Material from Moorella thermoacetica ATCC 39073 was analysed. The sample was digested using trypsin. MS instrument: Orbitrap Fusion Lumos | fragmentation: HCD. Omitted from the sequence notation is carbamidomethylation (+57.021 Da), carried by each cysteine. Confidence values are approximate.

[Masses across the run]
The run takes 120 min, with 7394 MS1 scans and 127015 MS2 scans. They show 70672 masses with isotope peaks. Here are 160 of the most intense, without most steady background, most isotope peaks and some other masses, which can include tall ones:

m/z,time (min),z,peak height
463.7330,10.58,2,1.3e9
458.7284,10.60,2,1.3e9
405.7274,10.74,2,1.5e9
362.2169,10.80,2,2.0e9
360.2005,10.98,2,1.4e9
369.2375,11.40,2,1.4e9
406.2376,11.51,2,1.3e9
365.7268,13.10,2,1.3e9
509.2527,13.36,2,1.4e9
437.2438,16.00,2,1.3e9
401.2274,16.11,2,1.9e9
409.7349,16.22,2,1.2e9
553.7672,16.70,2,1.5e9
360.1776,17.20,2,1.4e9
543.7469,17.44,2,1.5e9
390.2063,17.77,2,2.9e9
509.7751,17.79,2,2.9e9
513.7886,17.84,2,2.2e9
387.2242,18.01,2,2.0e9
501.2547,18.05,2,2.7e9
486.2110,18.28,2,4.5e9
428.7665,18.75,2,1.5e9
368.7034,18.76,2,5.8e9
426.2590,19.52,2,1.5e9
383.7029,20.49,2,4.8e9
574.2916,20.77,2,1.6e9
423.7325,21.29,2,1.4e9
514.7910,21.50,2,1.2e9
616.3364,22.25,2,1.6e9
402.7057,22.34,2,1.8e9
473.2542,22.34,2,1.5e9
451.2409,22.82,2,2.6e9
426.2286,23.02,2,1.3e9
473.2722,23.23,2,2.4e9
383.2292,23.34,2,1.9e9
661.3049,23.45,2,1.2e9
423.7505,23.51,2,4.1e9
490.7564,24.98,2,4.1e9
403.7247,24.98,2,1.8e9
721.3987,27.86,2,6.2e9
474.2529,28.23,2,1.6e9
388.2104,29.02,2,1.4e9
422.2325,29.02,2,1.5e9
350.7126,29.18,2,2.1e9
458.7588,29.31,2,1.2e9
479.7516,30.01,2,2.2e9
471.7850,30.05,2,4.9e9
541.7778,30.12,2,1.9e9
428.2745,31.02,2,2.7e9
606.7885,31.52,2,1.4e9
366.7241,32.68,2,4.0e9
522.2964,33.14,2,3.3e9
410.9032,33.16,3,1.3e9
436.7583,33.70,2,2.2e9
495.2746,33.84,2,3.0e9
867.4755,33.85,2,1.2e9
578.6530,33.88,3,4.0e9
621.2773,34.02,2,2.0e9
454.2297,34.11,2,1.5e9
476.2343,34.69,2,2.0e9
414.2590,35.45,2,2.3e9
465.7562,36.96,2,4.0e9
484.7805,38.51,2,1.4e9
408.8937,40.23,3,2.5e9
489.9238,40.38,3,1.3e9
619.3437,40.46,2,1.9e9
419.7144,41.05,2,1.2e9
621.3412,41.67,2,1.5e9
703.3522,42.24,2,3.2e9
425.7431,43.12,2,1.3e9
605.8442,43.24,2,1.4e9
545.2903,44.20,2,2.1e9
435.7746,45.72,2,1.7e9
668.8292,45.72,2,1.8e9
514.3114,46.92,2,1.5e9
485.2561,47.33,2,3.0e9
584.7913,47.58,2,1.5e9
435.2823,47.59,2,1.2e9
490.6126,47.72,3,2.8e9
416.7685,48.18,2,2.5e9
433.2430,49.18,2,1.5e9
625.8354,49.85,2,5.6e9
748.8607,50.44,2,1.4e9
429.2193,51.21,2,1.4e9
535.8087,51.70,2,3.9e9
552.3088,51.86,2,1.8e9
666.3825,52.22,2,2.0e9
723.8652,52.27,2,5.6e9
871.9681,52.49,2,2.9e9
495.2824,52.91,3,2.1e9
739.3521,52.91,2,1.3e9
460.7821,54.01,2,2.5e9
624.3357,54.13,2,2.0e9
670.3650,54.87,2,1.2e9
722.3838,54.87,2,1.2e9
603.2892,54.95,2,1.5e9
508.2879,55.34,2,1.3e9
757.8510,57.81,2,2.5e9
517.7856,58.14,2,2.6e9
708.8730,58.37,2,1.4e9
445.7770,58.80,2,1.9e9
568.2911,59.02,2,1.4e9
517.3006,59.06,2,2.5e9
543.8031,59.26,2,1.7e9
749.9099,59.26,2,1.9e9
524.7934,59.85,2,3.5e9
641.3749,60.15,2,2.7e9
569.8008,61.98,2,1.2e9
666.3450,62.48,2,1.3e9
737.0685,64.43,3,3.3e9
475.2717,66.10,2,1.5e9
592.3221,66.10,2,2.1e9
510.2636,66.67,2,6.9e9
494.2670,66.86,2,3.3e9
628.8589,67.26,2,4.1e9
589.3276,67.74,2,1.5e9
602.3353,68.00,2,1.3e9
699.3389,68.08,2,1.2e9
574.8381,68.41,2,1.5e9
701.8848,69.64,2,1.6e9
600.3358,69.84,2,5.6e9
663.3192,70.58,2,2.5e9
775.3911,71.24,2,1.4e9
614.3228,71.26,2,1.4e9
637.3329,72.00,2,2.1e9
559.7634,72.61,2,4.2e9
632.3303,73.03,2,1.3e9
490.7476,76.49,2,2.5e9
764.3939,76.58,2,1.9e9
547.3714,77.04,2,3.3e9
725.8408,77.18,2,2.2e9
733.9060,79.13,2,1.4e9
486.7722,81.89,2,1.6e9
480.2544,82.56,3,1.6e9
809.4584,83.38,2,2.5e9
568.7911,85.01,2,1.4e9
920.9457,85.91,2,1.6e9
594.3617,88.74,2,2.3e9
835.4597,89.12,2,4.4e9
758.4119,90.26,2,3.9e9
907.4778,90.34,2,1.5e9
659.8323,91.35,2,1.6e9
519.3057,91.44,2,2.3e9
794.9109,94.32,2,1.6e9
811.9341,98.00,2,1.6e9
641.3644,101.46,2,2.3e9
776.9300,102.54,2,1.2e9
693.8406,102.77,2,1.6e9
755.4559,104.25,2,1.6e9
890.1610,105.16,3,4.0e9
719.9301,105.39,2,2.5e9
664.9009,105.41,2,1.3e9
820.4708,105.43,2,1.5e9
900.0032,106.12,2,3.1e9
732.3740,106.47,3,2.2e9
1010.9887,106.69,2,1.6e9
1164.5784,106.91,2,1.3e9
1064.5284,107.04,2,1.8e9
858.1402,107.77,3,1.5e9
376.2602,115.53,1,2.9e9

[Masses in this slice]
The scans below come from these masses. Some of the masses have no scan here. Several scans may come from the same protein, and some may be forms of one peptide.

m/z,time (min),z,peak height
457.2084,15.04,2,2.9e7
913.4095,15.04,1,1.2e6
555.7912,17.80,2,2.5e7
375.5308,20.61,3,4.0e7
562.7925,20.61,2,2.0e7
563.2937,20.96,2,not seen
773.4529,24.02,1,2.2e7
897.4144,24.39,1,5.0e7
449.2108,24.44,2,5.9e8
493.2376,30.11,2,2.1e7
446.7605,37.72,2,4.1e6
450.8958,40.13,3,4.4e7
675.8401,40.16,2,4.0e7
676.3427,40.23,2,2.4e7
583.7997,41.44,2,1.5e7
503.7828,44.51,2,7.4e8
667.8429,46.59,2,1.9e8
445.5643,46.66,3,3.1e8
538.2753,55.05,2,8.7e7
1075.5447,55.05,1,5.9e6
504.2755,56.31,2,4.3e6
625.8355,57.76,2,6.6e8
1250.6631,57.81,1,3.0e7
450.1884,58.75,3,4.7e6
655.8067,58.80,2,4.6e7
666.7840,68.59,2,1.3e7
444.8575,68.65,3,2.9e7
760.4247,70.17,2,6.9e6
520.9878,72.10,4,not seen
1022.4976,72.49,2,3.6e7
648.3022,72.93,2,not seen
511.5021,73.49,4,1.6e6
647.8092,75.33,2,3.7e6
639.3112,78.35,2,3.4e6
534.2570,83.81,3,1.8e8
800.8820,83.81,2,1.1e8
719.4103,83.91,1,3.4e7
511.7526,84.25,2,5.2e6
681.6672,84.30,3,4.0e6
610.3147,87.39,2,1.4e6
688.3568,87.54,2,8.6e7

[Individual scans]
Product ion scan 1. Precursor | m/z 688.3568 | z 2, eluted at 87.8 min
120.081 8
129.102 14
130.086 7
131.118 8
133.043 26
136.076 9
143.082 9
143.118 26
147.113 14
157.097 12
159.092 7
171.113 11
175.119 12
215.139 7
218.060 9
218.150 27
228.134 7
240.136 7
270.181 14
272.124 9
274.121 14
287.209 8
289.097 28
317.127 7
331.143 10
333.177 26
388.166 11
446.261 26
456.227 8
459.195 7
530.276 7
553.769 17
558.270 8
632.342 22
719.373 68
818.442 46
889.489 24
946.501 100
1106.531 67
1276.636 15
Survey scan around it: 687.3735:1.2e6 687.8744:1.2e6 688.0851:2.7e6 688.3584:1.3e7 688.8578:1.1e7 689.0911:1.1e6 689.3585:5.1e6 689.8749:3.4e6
Assignments: 129.102 a2 | 130.086 y1-NH3 | 133.043 immonium C(cam) | 143.118 internal GL-CO | 147.113 y1 | 157.097 b2 | 159.092 immonium W | 171.113 internal GL | 218.060 internal CG | 218.150 y2 | 228.134 internal GAV | 270.181 b3 | 274.121 internal LC | 289.097 internal CGA | 331.143 internal GLC | 333.177 y3 | 388.166 internal GLCG | 446.261 y4 | 530.276 a6 | 553.769 y10++ | 558.270 b6 | 632.342 y5 | 719.373 y6 | 818.442 y7 | 946.501 y9 | 1106.531 y10 | 1276.636 y12
Peptide call: VGLCGAVSWLDAK, 99%

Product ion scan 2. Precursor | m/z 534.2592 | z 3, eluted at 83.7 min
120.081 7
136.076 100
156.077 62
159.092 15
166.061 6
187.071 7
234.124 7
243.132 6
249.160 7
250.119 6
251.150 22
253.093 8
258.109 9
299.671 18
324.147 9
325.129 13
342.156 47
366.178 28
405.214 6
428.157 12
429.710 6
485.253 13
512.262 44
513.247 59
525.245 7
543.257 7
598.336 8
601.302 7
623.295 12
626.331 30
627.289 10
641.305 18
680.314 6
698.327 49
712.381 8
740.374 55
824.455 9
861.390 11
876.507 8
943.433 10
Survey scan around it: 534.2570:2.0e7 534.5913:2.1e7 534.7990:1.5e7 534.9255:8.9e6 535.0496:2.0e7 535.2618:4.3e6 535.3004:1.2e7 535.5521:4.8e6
Assignments: 120.081 immonium F | 136.076 immonium Y | 156.077 y1 | 159.092 immonium W | 187.071 internal GE | 251.150 b2 | 253.093 internal HD | 324.147 y2-H2O | 342.156 y2 | 366.178 b3 | 485.253 a4 | 512.262 y4 | 513.247 b4 | 598.336 a5 | 623.295 y5-H2O | 626.331 b5 | 641.305 y5 | 680.314 y6-H2O | 698.327 y6 | 712.381 a6 | 740.374 b6 | 861.390 y7 | 943.433 b8-NH3
Peptide call: IHDFINYGEGLWH, 99%

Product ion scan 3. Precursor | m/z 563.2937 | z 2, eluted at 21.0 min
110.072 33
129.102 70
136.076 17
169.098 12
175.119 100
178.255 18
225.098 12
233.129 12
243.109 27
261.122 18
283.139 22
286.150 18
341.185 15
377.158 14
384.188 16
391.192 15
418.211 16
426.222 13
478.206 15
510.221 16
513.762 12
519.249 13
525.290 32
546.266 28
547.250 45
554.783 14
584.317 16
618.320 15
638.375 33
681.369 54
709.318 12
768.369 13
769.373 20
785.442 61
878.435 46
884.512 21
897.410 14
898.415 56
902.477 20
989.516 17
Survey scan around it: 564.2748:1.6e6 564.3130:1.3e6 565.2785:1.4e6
Assignments: 136.076 immonium Y | 175.119 y1 | 768.369 y6 | 769.373 y6 isotope | 897.410 y7 | 898.415 y7 isotope
Peptide call: VKEYMEVAR as its M+1 isotope, 60%

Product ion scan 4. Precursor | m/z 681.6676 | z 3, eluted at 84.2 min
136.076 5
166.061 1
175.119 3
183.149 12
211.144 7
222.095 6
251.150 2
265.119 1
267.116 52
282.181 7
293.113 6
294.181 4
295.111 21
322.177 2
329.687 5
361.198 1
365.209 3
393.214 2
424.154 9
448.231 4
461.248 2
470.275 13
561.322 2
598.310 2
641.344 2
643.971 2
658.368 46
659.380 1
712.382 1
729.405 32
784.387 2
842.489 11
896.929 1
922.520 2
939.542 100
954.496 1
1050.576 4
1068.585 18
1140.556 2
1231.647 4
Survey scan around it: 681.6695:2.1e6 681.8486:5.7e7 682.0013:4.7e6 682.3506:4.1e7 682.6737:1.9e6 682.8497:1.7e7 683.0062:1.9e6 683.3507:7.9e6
Relative to scan 2, the neutral mass is about 442.23 Da heavier. Recurring here: that scan's b2. Shifted by that mass: that scan's y1 to 598.310 (y5 here), y2 to 784.387 (y6 here), y4 to 954.496 (y8 here), y6 to 1140.556 (y10 here).
Assignments: 136.076 immonium Y | 175.119 y1 | 251.150 b2 | 461.248 y4 | 598.310 y5 | 643.971 y16+++ | 784.387 y6 | 896.929 y15++ | 954.496 y8 | 1140.556 y10
Peptide call: IHDFINYGEGLWHTGQR, 90%
Likely interfering peptide: MYEPIAPISWR [z=2] - 295.111 b2 | 361.198 y2 | 424.154 b3 | 448.231 y3 | 658.368 y5 | 729.405 y6 | 842.489 y7 | 939.542 y8 | 1068.585 y9 | 1231.647 y10

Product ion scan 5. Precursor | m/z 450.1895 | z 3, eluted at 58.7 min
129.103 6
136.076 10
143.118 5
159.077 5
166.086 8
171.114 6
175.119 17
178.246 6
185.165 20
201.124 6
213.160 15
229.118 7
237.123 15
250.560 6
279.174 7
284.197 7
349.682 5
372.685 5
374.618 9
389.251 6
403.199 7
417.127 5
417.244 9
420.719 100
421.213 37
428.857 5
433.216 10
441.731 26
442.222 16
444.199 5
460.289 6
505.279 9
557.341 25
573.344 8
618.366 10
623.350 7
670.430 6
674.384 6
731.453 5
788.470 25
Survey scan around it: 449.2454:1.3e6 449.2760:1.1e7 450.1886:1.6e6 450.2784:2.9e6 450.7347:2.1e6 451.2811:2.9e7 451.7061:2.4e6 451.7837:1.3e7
Assignments: 175.119 y1 | 417.244 y3 | 428.857 p-CH4SO+++ | 573.344 y5
Peptide call: M(ox)QADFEGVLER plus a calcium ion in place of two protons (+37.947 Da), site not determined, 30%

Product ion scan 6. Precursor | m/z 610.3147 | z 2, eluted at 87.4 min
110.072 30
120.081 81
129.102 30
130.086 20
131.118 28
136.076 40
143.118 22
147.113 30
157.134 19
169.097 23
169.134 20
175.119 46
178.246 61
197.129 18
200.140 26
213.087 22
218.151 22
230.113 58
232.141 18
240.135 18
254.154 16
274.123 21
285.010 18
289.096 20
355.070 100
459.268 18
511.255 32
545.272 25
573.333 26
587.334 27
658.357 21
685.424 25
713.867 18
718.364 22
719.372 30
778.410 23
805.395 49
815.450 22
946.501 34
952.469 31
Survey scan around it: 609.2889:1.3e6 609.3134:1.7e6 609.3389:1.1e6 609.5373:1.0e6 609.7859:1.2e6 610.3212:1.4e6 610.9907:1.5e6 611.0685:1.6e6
Against scan 1, the neutral mass is about 156.08 Da lighter. The peaks in common include scan 1's y1, y2, y6 and y9.
Assignments: 129.102 y1-H2O | 130.086 y1-NH3 | 147.113 y1 | 200.140 y2-H2O | 218.151 y2 | 274.123 b2 | 719.372 y6 | 946.501 y9
Peptide call: LCGAVSWLDAK, 70%

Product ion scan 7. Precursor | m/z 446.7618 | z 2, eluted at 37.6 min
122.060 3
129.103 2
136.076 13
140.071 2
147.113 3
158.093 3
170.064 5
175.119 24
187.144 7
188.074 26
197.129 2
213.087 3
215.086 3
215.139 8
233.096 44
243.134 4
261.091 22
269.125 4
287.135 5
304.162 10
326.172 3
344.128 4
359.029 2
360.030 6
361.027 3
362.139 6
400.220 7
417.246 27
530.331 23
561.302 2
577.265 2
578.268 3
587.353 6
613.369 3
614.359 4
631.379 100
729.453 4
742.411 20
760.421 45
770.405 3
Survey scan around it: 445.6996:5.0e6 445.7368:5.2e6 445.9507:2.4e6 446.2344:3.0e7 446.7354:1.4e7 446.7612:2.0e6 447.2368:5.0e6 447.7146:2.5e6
Assignments: 129.103 y1-H2O | 136.076 immonium Y | 147.113 y1 | 729.453 y7
Peptide call: YGEILVAK, 35%

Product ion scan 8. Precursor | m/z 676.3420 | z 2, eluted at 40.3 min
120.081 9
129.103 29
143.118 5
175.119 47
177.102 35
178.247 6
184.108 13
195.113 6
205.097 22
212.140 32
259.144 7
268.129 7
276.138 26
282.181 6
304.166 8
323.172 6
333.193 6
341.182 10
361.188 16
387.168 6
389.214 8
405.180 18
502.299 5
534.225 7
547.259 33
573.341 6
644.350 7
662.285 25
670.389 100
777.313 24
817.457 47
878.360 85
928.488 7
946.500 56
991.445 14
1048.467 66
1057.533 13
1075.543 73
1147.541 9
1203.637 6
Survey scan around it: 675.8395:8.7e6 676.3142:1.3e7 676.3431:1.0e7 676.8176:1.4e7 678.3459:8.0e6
Assignments: 120.081 immonium F | 175.119 y1 | 212.140 b2-CH4SO | 276.138 b2 | 282.181 internal PAI | 341.182 b3-CH4SO | 387.168 b3-H2O | 389.214 y3 | 405.180 b3 | 502.299 y4 | 534.225 b4 | 573.341 y5 | 670.389 y6 | 817.457 y7 | 928.488 y8-H2O | 946.500 y8 | 1057.533 y9-H2O | 1075.543 y9 | 1203.637 y10
Peptide call: M(ox)KEEFPAIVDR as its M+1 isotope, 99%

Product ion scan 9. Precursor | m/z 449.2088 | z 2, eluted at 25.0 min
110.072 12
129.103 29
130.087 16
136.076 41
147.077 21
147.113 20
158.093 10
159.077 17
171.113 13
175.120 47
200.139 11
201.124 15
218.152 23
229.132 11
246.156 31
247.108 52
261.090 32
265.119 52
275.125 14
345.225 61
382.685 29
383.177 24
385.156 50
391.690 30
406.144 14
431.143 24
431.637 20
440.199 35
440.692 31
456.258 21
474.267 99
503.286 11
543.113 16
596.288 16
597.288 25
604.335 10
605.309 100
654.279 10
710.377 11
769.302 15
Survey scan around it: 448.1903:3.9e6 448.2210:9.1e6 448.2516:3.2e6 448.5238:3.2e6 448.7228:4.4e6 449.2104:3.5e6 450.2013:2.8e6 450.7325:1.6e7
Assignments: 136.076 immonium Y | 158.093 y1-NH3 | 171.113 internal VA | 175.120 y1 | 229.132 y2-NH3 | 246.156 y2 | 261.090 internal ME | 265.119 a2 | 345.225 y3 | 406.144 b3-H2O | 456.258 y4-H2O | 474.267 y4 | 605.309 y5
Peptide call: EYMEVAR, 99%

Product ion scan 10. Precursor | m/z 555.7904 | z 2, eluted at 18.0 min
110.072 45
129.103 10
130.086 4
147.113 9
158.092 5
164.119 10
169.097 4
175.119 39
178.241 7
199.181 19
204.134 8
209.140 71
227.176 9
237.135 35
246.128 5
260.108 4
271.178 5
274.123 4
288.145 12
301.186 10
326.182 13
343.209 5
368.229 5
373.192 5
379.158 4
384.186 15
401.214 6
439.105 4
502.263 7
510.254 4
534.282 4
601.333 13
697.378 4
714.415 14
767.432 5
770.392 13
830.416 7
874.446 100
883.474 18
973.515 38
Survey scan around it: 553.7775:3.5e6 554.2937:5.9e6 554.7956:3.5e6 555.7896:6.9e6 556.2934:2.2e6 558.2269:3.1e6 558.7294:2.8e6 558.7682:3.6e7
Assignments: 110.072 immonium H | 158.092 y1-NH3 | 175.119 y1 | 209.140 a2 | 237.135 b2 | 246.128 internal CI-CO | 260.108 internal VC | 274.123 internal CI | 373.192 internal VCI | 379.158 b3-H2O | 384.186 y3-NH3 | 401.214 y3 | 502.263 y4 | 510.254 b4 | 601.333 y5 | 714.415 y6 | 874.446 y7 | 973.515 y8
Peptide call: HVCIVTPER, 99%

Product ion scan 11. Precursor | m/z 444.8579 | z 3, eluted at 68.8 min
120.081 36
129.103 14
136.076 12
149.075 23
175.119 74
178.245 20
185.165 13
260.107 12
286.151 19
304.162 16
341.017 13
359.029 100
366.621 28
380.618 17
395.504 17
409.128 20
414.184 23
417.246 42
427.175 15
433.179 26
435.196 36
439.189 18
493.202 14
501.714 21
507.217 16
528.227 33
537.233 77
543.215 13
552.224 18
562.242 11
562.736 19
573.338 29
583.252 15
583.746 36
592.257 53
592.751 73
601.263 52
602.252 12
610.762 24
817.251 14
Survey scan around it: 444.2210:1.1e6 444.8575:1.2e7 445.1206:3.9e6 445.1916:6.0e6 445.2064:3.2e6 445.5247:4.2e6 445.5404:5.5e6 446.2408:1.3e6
Assignments: 120.081 immonium F | 175.119 y1 | 260.107 b2 | 286.151 y2-H2O | 304.162 y2 | 417.246 y3 | 435.196 y7-H2O++ | 493.202 y8-NH3++ | 501.714 y8++ | 528.227 y9-H2O++ | 537.233 y9++ | 573.338 y5 | 592.257 y10-H2O++ | 592.751 y10-NH3++ | 601.263 y10++ | 817.251 b7
Peptide call: MQADFEGVLER with a calcium ion in place of two protons (+37.947 Da) (unlocalised), 90%

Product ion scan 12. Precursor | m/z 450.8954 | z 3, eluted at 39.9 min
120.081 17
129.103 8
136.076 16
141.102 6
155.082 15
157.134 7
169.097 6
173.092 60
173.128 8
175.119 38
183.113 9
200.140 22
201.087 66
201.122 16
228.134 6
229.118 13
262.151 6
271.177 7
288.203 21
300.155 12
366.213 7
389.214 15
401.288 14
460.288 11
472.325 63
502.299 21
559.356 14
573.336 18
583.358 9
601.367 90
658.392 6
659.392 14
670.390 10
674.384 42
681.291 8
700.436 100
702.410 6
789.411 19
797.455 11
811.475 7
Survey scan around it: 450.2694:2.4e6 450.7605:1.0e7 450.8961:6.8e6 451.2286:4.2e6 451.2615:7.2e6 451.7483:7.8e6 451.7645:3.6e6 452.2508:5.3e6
Assignments: 120.081 immonium F | 175.119 y1 | 389.214 y3 | 502.299 y4 | 573.336 y5 | 670.390 y6 | 681.291 b5
Peptide call: M(ox)KEEFPAIVDR, 99%
Likely interfering peptide: AEVEAILR [z=2] - 201.087 b2 | 288.203 y2 | 300.155 b3 | 401.288 y3 | 472.325 y4 | 601.367 y5 | 700.436 y6

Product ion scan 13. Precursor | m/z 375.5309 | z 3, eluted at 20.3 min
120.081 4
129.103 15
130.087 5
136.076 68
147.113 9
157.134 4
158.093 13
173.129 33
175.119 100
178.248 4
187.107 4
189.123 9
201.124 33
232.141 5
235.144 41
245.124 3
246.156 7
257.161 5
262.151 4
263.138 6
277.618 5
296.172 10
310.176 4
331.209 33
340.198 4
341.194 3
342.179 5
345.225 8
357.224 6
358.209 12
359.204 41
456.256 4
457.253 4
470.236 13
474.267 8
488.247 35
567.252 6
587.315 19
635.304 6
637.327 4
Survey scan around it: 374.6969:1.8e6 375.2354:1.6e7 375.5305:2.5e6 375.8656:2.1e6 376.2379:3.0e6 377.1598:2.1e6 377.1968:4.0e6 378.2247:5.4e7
Against scan 9, the neutral mass is about 227.17 Da heavier. The peaks in common include that scan's y1, y2, y3 and y4.
Assignments: 136.076 immonium Y | 158.093 y1-NH3 | 175.119 y1 | 246.156 y2 | 345.225 y3 | 456.256 y4-H2O | 474.267 y4
Peptide call: VKEYMEVAR, 95%

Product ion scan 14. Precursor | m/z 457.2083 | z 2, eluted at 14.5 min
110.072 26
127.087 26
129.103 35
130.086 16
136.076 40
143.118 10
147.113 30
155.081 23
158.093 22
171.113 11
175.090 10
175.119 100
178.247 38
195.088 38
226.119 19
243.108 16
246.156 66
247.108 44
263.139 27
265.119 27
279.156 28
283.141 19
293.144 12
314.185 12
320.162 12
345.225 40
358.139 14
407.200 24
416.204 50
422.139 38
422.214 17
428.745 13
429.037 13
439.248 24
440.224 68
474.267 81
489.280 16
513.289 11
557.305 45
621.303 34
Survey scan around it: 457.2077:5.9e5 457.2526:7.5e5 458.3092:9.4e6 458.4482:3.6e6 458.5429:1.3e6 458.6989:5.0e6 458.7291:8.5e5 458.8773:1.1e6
Against scan 9, this peptide measures about 16.00 Da heavier. Recurring here: scan 9's y1, y2, y3 and y4. Shifted by that mass: that scan's y5 to 621.303.
Assignments: 136.076 immonium Y | 158.093 y1-NH3 | 175.119 y1 | 246.156 y2 | 265.119 a2 | 345.225 y3 | 422.139 b3-H2O | 474.267 y4 | 557.305 y5-CH4SO | 621.303 y5
Peptide call: EYM(ox)EVAR, 99%

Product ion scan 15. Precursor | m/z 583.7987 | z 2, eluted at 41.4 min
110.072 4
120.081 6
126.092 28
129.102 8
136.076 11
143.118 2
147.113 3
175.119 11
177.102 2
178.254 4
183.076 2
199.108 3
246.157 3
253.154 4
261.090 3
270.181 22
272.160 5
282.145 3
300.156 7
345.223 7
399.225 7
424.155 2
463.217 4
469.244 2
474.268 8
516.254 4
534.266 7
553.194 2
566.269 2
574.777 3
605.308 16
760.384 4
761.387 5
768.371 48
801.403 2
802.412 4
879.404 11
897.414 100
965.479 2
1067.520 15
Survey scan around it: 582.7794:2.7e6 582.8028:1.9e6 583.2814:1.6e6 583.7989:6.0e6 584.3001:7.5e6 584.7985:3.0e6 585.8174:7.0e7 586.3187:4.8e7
Compared with scan 13, this peptide measures about 42.01 Da heavier. Shared peaks include that scan's y1, y2, y3 and y4.
Assignments: 126.092 immonium K(ac)-NH3 | 136.076 immonium Y | 143.118 immonium K(ac) | 175.119 y1 | 246.157 y2 | 253.154 b2-NH3 | 261.090 internal ME | 270.181 b2 | 272.160 internal K(ac)E-CO | 282.145 internal K(ac)E-H2O | 300.156 internal K(ac)E | 345.223 y3 | 399.225 b3 | 424.155 internal EYM | 463.217 internal K(ac)EY | 474.268 y4 | 534.266 y8++ | 553.194 internal EYME | 605.308 y5 | 768.371 y6 | 879.404 y7-H2O | 897.414 y7 | 1067.520 y8
Peptide call: VK(ac)EYMEVAR, 90%

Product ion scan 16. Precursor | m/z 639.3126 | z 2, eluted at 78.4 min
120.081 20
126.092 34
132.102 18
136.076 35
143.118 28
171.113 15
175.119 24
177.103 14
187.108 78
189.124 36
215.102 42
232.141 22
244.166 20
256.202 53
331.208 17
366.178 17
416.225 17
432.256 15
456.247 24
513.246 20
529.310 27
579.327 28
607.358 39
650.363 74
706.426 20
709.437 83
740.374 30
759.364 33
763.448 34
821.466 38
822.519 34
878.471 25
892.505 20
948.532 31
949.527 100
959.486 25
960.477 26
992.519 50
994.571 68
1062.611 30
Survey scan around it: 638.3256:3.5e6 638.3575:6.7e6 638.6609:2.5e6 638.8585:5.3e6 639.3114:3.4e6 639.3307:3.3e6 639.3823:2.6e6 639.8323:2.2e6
Compared with scan 2, the neutral mass is about 323.15 Da lighter. Recurring here: that scan's b3, b4 and b6.
Assignments: 120.081 immonium F | 132.102 y1 | 136.076 immonium Y | 171.113 y2-H2O | 189.124 y2 | 366.178 b3 | 513.246 b4 | 740.374 b6
Peptide call: IHDFINYGEGL, 85%

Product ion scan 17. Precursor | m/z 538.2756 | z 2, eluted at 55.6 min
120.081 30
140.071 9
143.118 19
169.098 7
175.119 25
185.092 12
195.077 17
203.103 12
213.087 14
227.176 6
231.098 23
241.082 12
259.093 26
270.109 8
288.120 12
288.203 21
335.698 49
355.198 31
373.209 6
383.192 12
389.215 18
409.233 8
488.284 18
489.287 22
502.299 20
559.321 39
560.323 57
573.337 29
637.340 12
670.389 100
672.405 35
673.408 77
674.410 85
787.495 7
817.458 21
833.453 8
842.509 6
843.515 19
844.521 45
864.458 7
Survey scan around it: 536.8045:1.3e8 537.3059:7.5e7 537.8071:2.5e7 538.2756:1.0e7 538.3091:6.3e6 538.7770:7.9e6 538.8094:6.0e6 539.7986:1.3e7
Relative to scan 12, this peptide measures about 275.13 Da lighter. The peaks in common include scan 12's y1, y3, y4, y5 and y6.
Assignments: 120.081 immonium F | 175.119 y1 | 231.098 a2 | 241.082 b2-H2O | 259.093 b2 | 335.698 y6++ | 389.215 y3 | 409.233 y7++ | 502.299 y4 | 573.337 y5 | 670.389 y6 | 817.458 y7
Peptide call: EEFPAIVDR, 99%
Likely interfering peptide: ETGILAAELR [z=2] - 288.120 b3 | 288.203 y2 | 488.284 y4 | 559.321 y5 | 672.405 y6 | 842.509 y8

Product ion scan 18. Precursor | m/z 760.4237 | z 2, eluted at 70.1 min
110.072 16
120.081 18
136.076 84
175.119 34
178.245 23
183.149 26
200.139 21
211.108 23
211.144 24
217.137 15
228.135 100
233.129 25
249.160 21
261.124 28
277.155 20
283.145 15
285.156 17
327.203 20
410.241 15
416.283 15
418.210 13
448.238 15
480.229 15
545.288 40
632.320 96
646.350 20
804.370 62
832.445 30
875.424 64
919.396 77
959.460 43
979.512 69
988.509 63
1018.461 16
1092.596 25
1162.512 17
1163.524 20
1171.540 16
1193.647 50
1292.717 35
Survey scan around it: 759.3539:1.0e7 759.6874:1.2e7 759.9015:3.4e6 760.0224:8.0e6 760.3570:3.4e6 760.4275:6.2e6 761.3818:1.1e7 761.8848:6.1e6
Assignments: 120.081 immonium F | 200.139 a2 | 211.108 b2-NH3 | 228.135 b2 | 327.203 b3 | 410.241 b4-H2O | 416.283 y3 | 832.445 y7 | 979.512 y8 | 1092.596 y9 | 1193.647 y10 | 1292.717 y11
Peptide call: VQVTIFTDEAK(ac)VK, 70% or VQVTIFTDEAKVK(ac), 20%

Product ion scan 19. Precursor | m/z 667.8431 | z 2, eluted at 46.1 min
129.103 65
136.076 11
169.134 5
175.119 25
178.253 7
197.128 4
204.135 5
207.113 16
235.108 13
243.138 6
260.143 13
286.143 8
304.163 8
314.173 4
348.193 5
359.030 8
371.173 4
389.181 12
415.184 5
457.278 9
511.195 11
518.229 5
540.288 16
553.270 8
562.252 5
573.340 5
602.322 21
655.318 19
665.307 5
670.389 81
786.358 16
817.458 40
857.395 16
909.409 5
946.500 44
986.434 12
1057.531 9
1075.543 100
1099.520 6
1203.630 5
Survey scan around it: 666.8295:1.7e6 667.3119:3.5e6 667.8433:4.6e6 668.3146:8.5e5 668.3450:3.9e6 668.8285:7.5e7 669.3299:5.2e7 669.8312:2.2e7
Relative to scan 12, the neutral mass is about 15.99 Da lighter. Shared peaks include scan 12's y1, y5 and y6.
Assignments: 175.119 y1 | 260.143 b2 | 371.173 b3-H2O | 518.229 b4 | 573.340 y5 | 602.322 y10++ | 670.389 y6 | 817.458 y7 | 946.500 y8 | 1057.531 y9-H2O | 1075.543 y9 | 1203.630 y10
Peptide call: MKEEFPAIVDR, 99%

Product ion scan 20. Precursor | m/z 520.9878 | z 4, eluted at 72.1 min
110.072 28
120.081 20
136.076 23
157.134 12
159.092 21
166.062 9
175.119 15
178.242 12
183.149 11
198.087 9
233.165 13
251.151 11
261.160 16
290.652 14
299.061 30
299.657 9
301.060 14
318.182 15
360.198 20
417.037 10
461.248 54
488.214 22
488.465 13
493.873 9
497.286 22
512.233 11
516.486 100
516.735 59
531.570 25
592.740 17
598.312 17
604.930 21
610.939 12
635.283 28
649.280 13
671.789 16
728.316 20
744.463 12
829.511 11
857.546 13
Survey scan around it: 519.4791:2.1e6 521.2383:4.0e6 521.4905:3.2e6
Against scan 4, this peptide measures about 37.94 Da heavier. The peaks in common include that scan's b2, y1, y4 and y5.
Assignments: 110.072 immonium H | 120.081 immonium F | 136.076 immonium Y | 159.092 immonium W | 175.119 y1 | 233.165 internal FI-CO | 251.151 b2 | 261.160 internal FI | 290.652 y5-H2O++ | 299.657 y5++ | 360.198 y3 | 461.248 y4 | 516.486 p-H2O++++ | 516.735 p-NH3++++ | 592.740 b10++ | 598.312 y5 | 610.939 y15+++ | 649.280 b11++ | 728.316 y12++
Peptide call: IHDFINYGEGLWHTGQR plus a calcium ion in place of two protons (+37.947 Da), site not determined, 90%

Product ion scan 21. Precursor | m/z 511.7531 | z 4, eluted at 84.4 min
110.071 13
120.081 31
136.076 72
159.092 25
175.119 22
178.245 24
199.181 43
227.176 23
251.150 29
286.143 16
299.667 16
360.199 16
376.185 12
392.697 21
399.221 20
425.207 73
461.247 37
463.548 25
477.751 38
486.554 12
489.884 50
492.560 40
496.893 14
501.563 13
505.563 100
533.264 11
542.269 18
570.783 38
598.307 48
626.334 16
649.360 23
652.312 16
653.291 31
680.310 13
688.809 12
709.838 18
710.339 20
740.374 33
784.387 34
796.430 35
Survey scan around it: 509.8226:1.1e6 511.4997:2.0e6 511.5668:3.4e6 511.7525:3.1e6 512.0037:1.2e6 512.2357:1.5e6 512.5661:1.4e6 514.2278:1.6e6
Assignments: 110.071 immonium H | 120.081 immonium F | 136.076 immonium Y | 159.092 immonium W | 175.119 y1 | 251.150 b2 | 360.199 y3 | 376.185 internal DFI | 392.697 y6++ | 461.247 y4 | 477.751 y8++ | 533.264 y9-H2O++ | 542.269 y9++ | 570.783 y10++ | 598.307 y5 | 626.334 b5 | 652.312 y11++ | 740.374 b6 | 784.387 y6
Peptide call: IHDFINYGEGLWHTGQR as its M+1 isotope, 99%

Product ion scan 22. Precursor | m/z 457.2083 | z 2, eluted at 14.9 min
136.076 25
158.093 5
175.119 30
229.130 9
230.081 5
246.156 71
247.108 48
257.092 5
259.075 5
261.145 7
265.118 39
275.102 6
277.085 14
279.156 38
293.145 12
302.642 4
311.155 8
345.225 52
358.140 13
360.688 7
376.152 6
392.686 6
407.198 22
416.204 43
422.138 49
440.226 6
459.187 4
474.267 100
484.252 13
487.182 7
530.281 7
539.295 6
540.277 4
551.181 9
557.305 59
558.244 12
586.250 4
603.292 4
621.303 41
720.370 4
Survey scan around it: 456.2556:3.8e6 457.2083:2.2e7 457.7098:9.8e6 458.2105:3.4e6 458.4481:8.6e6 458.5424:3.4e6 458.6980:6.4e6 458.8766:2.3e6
Same precursor as scan 14 and at about the same time. The peaks in common include scan 14's y1, y2, y3, y4 and y5.
Assignments: 136.076 immonium Y | 158.093 y1-NH3 | 175.119 y1 | 229.130 y2-NH3 | 246.156 y2 | 259.075 internal M(ox)E-H2O | 265.118 a2 | 275.102 b2-H2O | 277.085 internal M(ox)E | 279.156 y5-CH4SO++ | 302.642 y5-NH3++ | 311.155 y5++ | 345.225 y3 | 360.688 y6-CH4SO++ | 376.152 b3-CH4SO | 392.686 y6++ | 422.138 b3-H2O | 474.267 y4 | 551.181 b4-H2O | 557.305 y5-CH4SO | 603.292 y5-H2O | 621.303 y5 | 720.370 y6-CH4SO
Peptide call: EYM(ox)EVAR, 99%

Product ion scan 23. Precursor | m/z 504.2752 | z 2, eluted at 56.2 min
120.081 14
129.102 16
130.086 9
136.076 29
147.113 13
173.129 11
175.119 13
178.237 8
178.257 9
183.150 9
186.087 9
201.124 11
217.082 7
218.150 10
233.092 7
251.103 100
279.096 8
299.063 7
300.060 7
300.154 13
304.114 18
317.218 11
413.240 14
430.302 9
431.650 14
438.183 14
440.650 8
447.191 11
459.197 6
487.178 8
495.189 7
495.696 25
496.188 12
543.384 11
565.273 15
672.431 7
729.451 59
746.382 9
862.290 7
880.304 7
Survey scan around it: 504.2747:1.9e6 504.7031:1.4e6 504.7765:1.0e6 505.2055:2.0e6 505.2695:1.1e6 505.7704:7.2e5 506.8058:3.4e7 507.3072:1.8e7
Assignments: 129.102 y1-H2O | 130.086 y1-NH3 | 136.076 immonium Y | 147.113 y1 | 201.124 y2-NH3 | 218.150 y2 | 251.103 a2 | 279.096 b2 | 300.154 internal GEI | 317.218 y3 | 413.240 internal GEIL | 430.302 y4 | 543.384 y5 | 672.431 y6 | 729.451 y7
Peptide call: N(deam)YGEILVAK, 98%

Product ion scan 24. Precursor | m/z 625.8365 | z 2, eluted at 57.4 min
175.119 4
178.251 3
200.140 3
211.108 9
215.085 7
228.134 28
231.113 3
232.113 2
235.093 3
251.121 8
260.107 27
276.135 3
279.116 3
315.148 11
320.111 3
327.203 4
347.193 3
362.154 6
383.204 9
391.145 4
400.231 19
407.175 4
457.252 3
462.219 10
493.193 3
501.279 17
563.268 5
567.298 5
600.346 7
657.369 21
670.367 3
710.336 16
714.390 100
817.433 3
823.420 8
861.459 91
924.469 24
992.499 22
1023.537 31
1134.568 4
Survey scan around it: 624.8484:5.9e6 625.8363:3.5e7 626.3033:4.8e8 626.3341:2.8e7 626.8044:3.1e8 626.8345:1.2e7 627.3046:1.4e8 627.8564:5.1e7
Assignments: 200.140 a2 | 211.108 b2-NH3 | 228.134 b2 | 327.203 b3 | 347.193 y3 | 462.219 y4 | 493.193 internal FTDE | 563.268 y5 | 567.298 y10-H2O++ | 710.336 y6 | 823.420 y7 | 924.469 y8 | 1023.537 y9 | 1134.568 y10-NH3
Peptide call: VQVTIFTDEAK, 99%
Likely interfering peptide: AGMMFGGVTPGAR [z=2] - 175.119 y1 | 260.107 b3 | 391.145 b4 | 400.231 y4 | 501.279 y5 | 600.346 y6 | 657.369 y7 | 714.390 y8 | 861.459 y9 | 992.499 y10

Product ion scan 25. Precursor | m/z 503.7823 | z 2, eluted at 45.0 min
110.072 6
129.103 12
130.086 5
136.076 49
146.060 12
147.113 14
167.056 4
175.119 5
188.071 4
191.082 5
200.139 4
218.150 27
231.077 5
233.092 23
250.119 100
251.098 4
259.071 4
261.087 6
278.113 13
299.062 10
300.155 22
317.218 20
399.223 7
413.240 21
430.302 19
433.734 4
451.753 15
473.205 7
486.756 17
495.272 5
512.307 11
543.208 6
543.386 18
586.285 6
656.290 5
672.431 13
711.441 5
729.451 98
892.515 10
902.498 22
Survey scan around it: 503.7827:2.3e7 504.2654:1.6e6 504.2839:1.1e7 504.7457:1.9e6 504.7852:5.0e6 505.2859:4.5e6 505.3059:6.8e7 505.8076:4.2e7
Compared with scan 23, the neutral mass is about 0.99 Da lighter. Shared peaks include that scan's y1, y2, y3, y4, y5, y6 and y7. Shifted by that mass: that scan's b2 to 278.113.
Assignments: 129.103 y1-H2O | 130.086 y1-NH3 | 136.076 immonium Y | 147.113 y1 | 200.139 y2-H2O | 218.150 y2 | 250.119 a2 | 261.087 b2-NH3 | 278.113 b2 | 300.155 internal GEI | 317.218 y3 | 413.240 internal GEIL | 430.302 y4 | 495.272 p-NH3++ | 543.386 y5 | 672.431 y6 | 711.441 y7-H2O | 729.451 y7 | 892.515 y8
Peptide call: NYGEILVAK, 99%

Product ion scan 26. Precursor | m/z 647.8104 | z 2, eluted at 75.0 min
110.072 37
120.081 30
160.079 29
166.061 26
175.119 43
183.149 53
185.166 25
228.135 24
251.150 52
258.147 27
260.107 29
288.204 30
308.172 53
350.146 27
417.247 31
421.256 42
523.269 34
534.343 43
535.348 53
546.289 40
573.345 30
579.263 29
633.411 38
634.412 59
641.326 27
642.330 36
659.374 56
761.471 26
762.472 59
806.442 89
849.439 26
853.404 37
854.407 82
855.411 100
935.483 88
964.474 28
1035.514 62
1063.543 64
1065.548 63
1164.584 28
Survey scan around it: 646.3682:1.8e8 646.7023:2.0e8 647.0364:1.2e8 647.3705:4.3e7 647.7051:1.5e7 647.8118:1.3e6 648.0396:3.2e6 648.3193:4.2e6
Relative to scan 11, the neutral mass is about 37.95 Da lighter. Recurring here: scan 11's b2, y1 and y3.
Assignments: 120.081 immonium F | 175.119 y1 | 260.107 b2 | 417.247 y3 | 849.439 y7 | 964.474 y8 | 1035.514 y9
Peptide call: MQADFEGVLER, 99%
Likely interfering peptide: IHGILVQLPLPDHIDEK [z=3] - 251.150 b2 | 308.172 b3 | 421.256 b4 | 534.343 b5 | 633.411 b6 | 641.326 y5 | 761.471 b7 | 853.404 y7 | 1063.543 y9

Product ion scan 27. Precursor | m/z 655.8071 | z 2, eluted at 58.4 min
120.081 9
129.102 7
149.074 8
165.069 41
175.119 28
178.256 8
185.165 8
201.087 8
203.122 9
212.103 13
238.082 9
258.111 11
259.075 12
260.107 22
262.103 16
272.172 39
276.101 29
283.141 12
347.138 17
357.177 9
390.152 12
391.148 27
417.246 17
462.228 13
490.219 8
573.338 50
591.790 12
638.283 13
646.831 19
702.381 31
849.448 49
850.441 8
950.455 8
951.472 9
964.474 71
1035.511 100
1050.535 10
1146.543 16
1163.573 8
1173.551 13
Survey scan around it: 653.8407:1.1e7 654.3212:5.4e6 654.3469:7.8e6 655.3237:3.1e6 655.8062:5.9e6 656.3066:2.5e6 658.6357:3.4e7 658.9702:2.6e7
Relative to scan 26, the neutral mass is about 15.99 Da heavier. Shared peaks include that scan's y1, y3, y7, y8 and y9. Shifted by that mass: that scan's b2 to 276.101.
Assignments: 120.081 immonium F | 175.119 y1 | 212.103 b2-CH4SO | 259.075 b2-NH3 | 276.101 b2 | 283.141 b3-CH4SO | 347.138 b3 | 417.246 y3 | 573.338 y5 | 702.381 y6 | 849.448 y7 | 964.474 y8 | 1035.511 y9 | 1146.543 y10-NH3 | 1163.573 y10
Peptide call: M(ox)QADFEGVLER, 99%

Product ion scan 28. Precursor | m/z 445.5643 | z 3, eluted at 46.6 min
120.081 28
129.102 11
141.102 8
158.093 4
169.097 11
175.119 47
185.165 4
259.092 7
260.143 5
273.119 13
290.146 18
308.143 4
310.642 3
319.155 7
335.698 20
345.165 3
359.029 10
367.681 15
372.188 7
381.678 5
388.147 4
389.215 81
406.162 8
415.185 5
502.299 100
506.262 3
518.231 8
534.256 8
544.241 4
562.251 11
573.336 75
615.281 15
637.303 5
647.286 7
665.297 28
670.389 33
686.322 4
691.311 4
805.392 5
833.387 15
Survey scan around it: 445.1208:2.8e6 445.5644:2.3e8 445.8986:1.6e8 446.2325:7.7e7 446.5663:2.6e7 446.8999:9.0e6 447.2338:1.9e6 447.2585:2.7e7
Same neutral mass as scan 19, in a different charge state and at about the same time. Shared peaks include that scan's b2, b4, y1, y5 and y6.
Assignments: 120.081 immonium F | 141.102 internal PA-CO | 158.093 y1-NH3 | 169.097 internal PA | 175.119 y1 | 259.092 internal EE | 260.143 b2 | 273.119 y2-NH3 | 290.146 y2 | 335.698 y6++ | 372.188 y3-NH3 | 381.678 b6++ | 389.215 y3 | 406.162 internal EEF | 502.299 y4 | 518.231 b4 | 534.256 internal KEEF | 573.336 y5 | 637.303 a5 | 647.286 b5-H2O | 665.297 b5 | 670.389 y6 | 805.392 a7 | 833.387 b7
Peptide call: MKEEFPAIVDR, 98%

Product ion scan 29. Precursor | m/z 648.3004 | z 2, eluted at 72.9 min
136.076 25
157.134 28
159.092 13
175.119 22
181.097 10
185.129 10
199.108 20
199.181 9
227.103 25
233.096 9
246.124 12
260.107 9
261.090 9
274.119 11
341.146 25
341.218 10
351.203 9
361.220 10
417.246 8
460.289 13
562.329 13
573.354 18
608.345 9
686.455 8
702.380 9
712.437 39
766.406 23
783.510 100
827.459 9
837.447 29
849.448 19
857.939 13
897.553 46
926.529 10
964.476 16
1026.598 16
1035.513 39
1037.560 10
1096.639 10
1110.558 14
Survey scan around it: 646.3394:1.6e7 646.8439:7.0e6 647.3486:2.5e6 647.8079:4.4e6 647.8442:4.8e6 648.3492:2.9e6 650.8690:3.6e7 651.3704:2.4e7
Compared with scan 26, this peptide measures about 0.98 Da heavier. Recurring here: that scan's y1, y3, y7, y8 and y9. Shifted by that mass: that scan's b2 to 261.090.
Assignments: 175.119 y1 | 233.096 a2 | 261.090 b2 | 417.246 y3 | 702.380 y6 | 849.448 y7 | 964.476 y8 | 1035.513 y9
Peptide call: MQ(deam)ADFEGVLER, 95%

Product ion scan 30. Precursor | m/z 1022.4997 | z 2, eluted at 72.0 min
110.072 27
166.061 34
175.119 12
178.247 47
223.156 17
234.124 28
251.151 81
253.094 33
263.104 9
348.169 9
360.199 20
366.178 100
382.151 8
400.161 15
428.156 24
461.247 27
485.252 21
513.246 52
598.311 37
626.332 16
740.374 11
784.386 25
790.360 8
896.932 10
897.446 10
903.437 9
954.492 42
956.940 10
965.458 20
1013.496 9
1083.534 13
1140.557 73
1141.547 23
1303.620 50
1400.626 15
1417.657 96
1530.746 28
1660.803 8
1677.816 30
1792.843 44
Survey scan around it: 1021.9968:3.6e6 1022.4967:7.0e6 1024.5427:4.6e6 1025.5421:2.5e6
Assignments: 110.072 immonium H | 175.119 y1 | 223.156 a2 | 251.151 b2 | 253.094 internal HD | 263.104 internal DF | 348.169 b3-H2O | 360.199 y3 | 366.178 b3 | 400.161 internal HDF | 461.247 y4 | 485.252 a4 | 513.246 b4 | 598.311 y5 | 626.332 b5 | 740.374 b6 | 784.386 y6 | 896.932 y15++ | 903.437 b7 | 954.492 y8 | 956.940 y16-NH3++ | 965.458 y16++ | 1083.534 y9 | 1140.557 y10 | 1303.620 y11 | 1400.626 y12-NH3 | 1417.657 y12 | 1530.746 y13 | 1660.803 y14-NH3 | 1677.816 y14 | 1792.843 y15
Peptide call: IHDFINYGEGLWHTGQR as its M+1 isotope, 99%

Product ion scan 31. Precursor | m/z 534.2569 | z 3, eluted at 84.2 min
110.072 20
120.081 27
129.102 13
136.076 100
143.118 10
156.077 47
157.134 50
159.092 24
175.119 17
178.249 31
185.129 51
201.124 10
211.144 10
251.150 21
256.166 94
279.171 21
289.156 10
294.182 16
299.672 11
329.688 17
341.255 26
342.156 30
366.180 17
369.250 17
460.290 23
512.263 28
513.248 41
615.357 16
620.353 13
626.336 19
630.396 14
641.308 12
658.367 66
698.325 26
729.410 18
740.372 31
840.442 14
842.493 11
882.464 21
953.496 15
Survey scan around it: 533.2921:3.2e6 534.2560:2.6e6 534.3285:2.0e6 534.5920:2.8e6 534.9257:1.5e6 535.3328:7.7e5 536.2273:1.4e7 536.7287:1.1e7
The same precursor as scan 2. Recurring here: scan 2's b4, b5, b6, y1, y2, y4, y5 and y6.
Assignments: 110.072 immonium H | 120.081 immonium F | 136.076 immonium Y | 156.077 y1 | 159.092 immonium W | 251.150 b2 | 342.156 y2 | 366.180 b3 | 512.263 y4 | 513.248 b4 | 626.336 b5 | 641.308 y5 | 698.325 y6 | 740.372 b6
Peptide call: IHDFINYGEGLWH, 99%

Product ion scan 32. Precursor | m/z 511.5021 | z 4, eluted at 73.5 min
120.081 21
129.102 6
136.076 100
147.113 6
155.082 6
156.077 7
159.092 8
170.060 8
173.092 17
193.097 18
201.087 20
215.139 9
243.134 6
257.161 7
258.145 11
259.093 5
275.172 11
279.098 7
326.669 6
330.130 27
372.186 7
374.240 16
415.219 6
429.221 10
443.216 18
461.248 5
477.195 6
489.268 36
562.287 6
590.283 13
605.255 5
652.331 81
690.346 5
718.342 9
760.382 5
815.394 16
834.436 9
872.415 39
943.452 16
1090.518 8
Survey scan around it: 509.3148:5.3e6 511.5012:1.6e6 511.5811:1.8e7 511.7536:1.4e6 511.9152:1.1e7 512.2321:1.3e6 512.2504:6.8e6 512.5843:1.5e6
Assignments: 120.081 immonium F | 136.076 immonium Y | 159.092 immonium W | 443.216 b7-H2O++ | 461.248 y4
Peptide call: IHDFINYGEGLWHTGQR, 60% or KVKFMNAWEVCGMWQK as its M+1 isotope, 15%

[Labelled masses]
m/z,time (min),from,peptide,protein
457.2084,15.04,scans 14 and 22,EYM(ox)EVAR,Carbon monoxide dehydrogenase/acetyl-CoA synthase subunit alpha (P27988)
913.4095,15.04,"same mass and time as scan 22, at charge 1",EYM(ox)EVAR,Carbon monoxide dehydrogenase/acetyl-CoA synthase subunit alpha (P27988)
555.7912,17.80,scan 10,HVCIVTPER,Carbon monoxide dehydrogenase/acetyl-CoA synthase subunit alpha (P27988)
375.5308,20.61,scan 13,VKEYMEVAR,Carbon monoxide dehydrogenase/acetyl-CoA synthase subunit alpha (P27988)
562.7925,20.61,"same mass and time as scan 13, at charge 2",VKEYMEVAR,Carbon monoxide dehydrogenase/acetyl-CoA synthase subunit alpha (P27988)
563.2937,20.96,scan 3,VKEYMEVAR as its M+1 isotope (uncertain),"Carbon monoxide dehydrogenase/acetyl-CoA synthase subunit alpha (P27988), if the peptide is right"
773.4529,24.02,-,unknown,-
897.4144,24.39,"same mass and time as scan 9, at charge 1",EYMEVAR,Carbon monoxide dehydrogenase/acetyl-CoA synthase subunit alpha (P27988)
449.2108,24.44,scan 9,EYMEVAR,Carbon monoxide dehydrogenase/acetyl-CoA synthase subunit alpha (P27988)
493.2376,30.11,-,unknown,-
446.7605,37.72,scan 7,YGEILVAK (only a guess),"Carbon monoxide dehydrogenase/acetyl-CoA synthase subunit alpha (P27988), if the peptide is right"
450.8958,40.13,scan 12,M(ox)KEEFPAIVDR,Carbon monoxide dehydrogenase/acetyl-CoA synthase subunit alpha (P27988)
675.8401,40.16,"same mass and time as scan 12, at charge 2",M(ox)KEEFPAIVDR,Carbon monoxide dehydrogenase/acetyl-CoA synthase subunit alpha (P27988)
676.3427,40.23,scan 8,M(ox)KEEFPAIVDR as its M+1 isotope,Carbon monoxide dehydrogenase/acetyl-CoA synthase subunit alpha (P27988)
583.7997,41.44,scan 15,VK(ac)EYMEVAR,Carbon monoxide dehydrogenase/acetyl-CoA synthase subunit alpha (P27988)
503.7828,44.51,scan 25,NYGEILVAK,Carbon monoxide dehydrogenase/acetyl-CoA synthase subunit alpha (P27988)
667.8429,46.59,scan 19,MKEEFPAIVDR,Carbon monoxide dehydrogenase/acetyl-CoA synthase subunit alpha (P27988)
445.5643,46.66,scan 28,MKEEFPAIVDR,Carbon monoxide dehydrogenase/acetyl-CoA synthase subunit alpha (P27988)
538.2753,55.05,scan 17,EEFPAIVDR,Carbon monoxide dehydrogenase/acetyl-CoA synthase subunit alpha (P27988)
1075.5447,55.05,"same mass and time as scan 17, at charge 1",EEFPAIVDR,Carbon monoxide dehydrogenase/acetyl-CoA synthase subunit alpha (P27988)
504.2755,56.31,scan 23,N(deam)YGEILVAK,Carbon monoxide dehydrogenase/acetyl-CoA synthase subunit alpha (P27988)
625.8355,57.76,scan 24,VQVTIFTDEAK,Carbon monoxide dehydrogenase/acetyl-CoA synthase subunit alpha (P27988)
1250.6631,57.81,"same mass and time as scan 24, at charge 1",VQVTIFTDEAK,Carbon monoxide dehydrogenase/acetyl-CoA synthase subunit alpha (P27988)
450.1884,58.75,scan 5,M(ox)QADFEGVLER + a calcium ion in place of two protons (+37.947 Da) (site open) (only a guess),"Carbon monoxide dehydrogenase/acetyl-CoA synthase subunit alpha (P27988), if the peptide is right"
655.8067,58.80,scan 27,M(ox)QADFEGVLER,Carbon monoxide dehydrogenase/acetyl-CoA synthase subunit alpha (P27988)
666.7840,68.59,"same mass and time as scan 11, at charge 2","MQADFEGVLER, carrying a calcium ion in place of two protons (+37.947 Da) at an undetermined site",Carbon monoxide dehydrogenase/acetyl-CoA synthase subunit alpha (P27988)
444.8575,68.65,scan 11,MQADFEGVLER with a calcium ion in place of two protons (+37.947 Da); the site is not settled,Carbon monoxide dehydrogenase/acetyl-CoA synthase subunit alpha (P27988)
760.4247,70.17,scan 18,VQVTIFTDEAK(ac)VK (site uncertain),Carbon monoxide dehydrogenase/acetyl-CoA synthase subunit alpha (P27988)
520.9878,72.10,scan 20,IHDFINYGEGLWHTGQR with a calcium ion in place of two protons (+37.947 Da) (unlocalised),Carbon monoxide dehydrogenase/acetyl-CoA synthase subunit alpha (P27988)
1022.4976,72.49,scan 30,IHDFINYGEGLWHTGQR as its M+1 isotope,Carbon monoxide dehydrogenase/acetyl-CoA synthase subunit alpha (P27988)
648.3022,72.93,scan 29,MQ(deam)ADFEGVLER,Carbon monoxide dehydrogenase/acetyl-CoA synthase subunit alpha (P27988)
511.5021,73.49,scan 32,IHDFINYGEGLWHTGQR (uncertain),"Carbon monoxide dehydrogenase/acetyl-CoA synthase subunit alpha (P27988), if the peptide is right"
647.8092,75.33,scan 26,MQADFEGVLER,Carbon monoxide dehydrogenase/acetyl-CoA synthase subunit alpha (P27988)
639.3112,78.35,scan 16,IHDFINYGEGL,Carbon monoxide dehydrogenase/acetyl-CoA synthase subunit alpha (P27988)
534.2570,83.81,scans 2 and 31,IHDFINYGEGLWH,Carbon monoxide dehydrogenase/acetyl-CoA synthase subunit alpha (P27988)
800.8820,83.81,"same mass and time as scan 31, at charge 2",IHDFINYGEGLWH,Carbon monoxide dehydrogenase/acetyl-CoA synthase subunit alpha (P27988)
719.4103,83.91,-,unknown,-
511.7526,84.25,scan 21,IHDFINYGEGLWHTGQR as its M+1 isotope,Carbon monoxide dehydrogenase/acetyl-CoA synthase subunit alpha (P27988)
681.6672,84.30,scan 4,IHDFINYGEGLWHTGQR,Carbon monoxide dehydrogenase/acetyl-CoA synthase subunit alpha (P27988)
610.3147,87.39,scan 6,LCGAVSWLDAK (uncertain),"Carbon monoxide dehydrogenase/acetyl-CoA synthase subunit alpha (P27988), if the peptide is right"
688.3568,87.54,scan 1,VGLCGAVSWLDAK,Carbon monoxide dehydrogenase/acetyl-CoA synthase subunit alpha (P27988)

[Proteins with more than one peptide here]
- Scans 1, 2, 4, 8, 9, 10, 11, 12, 13, 14, 15, 16, 17, 18, 19, 20, 21, 22, 23, 24, 25, 26, 27, 28, 29, 30 and 31: 13 peptides of Carbon monoxide dehydrogenase/acetyl-CoA synthase subunit alpha (P27988). These scans cover residues 395-405, 407-423, 443-482 and 516-537 of its 729 residues. Scans 3, 5, 6, 7 and 32 may belong here too.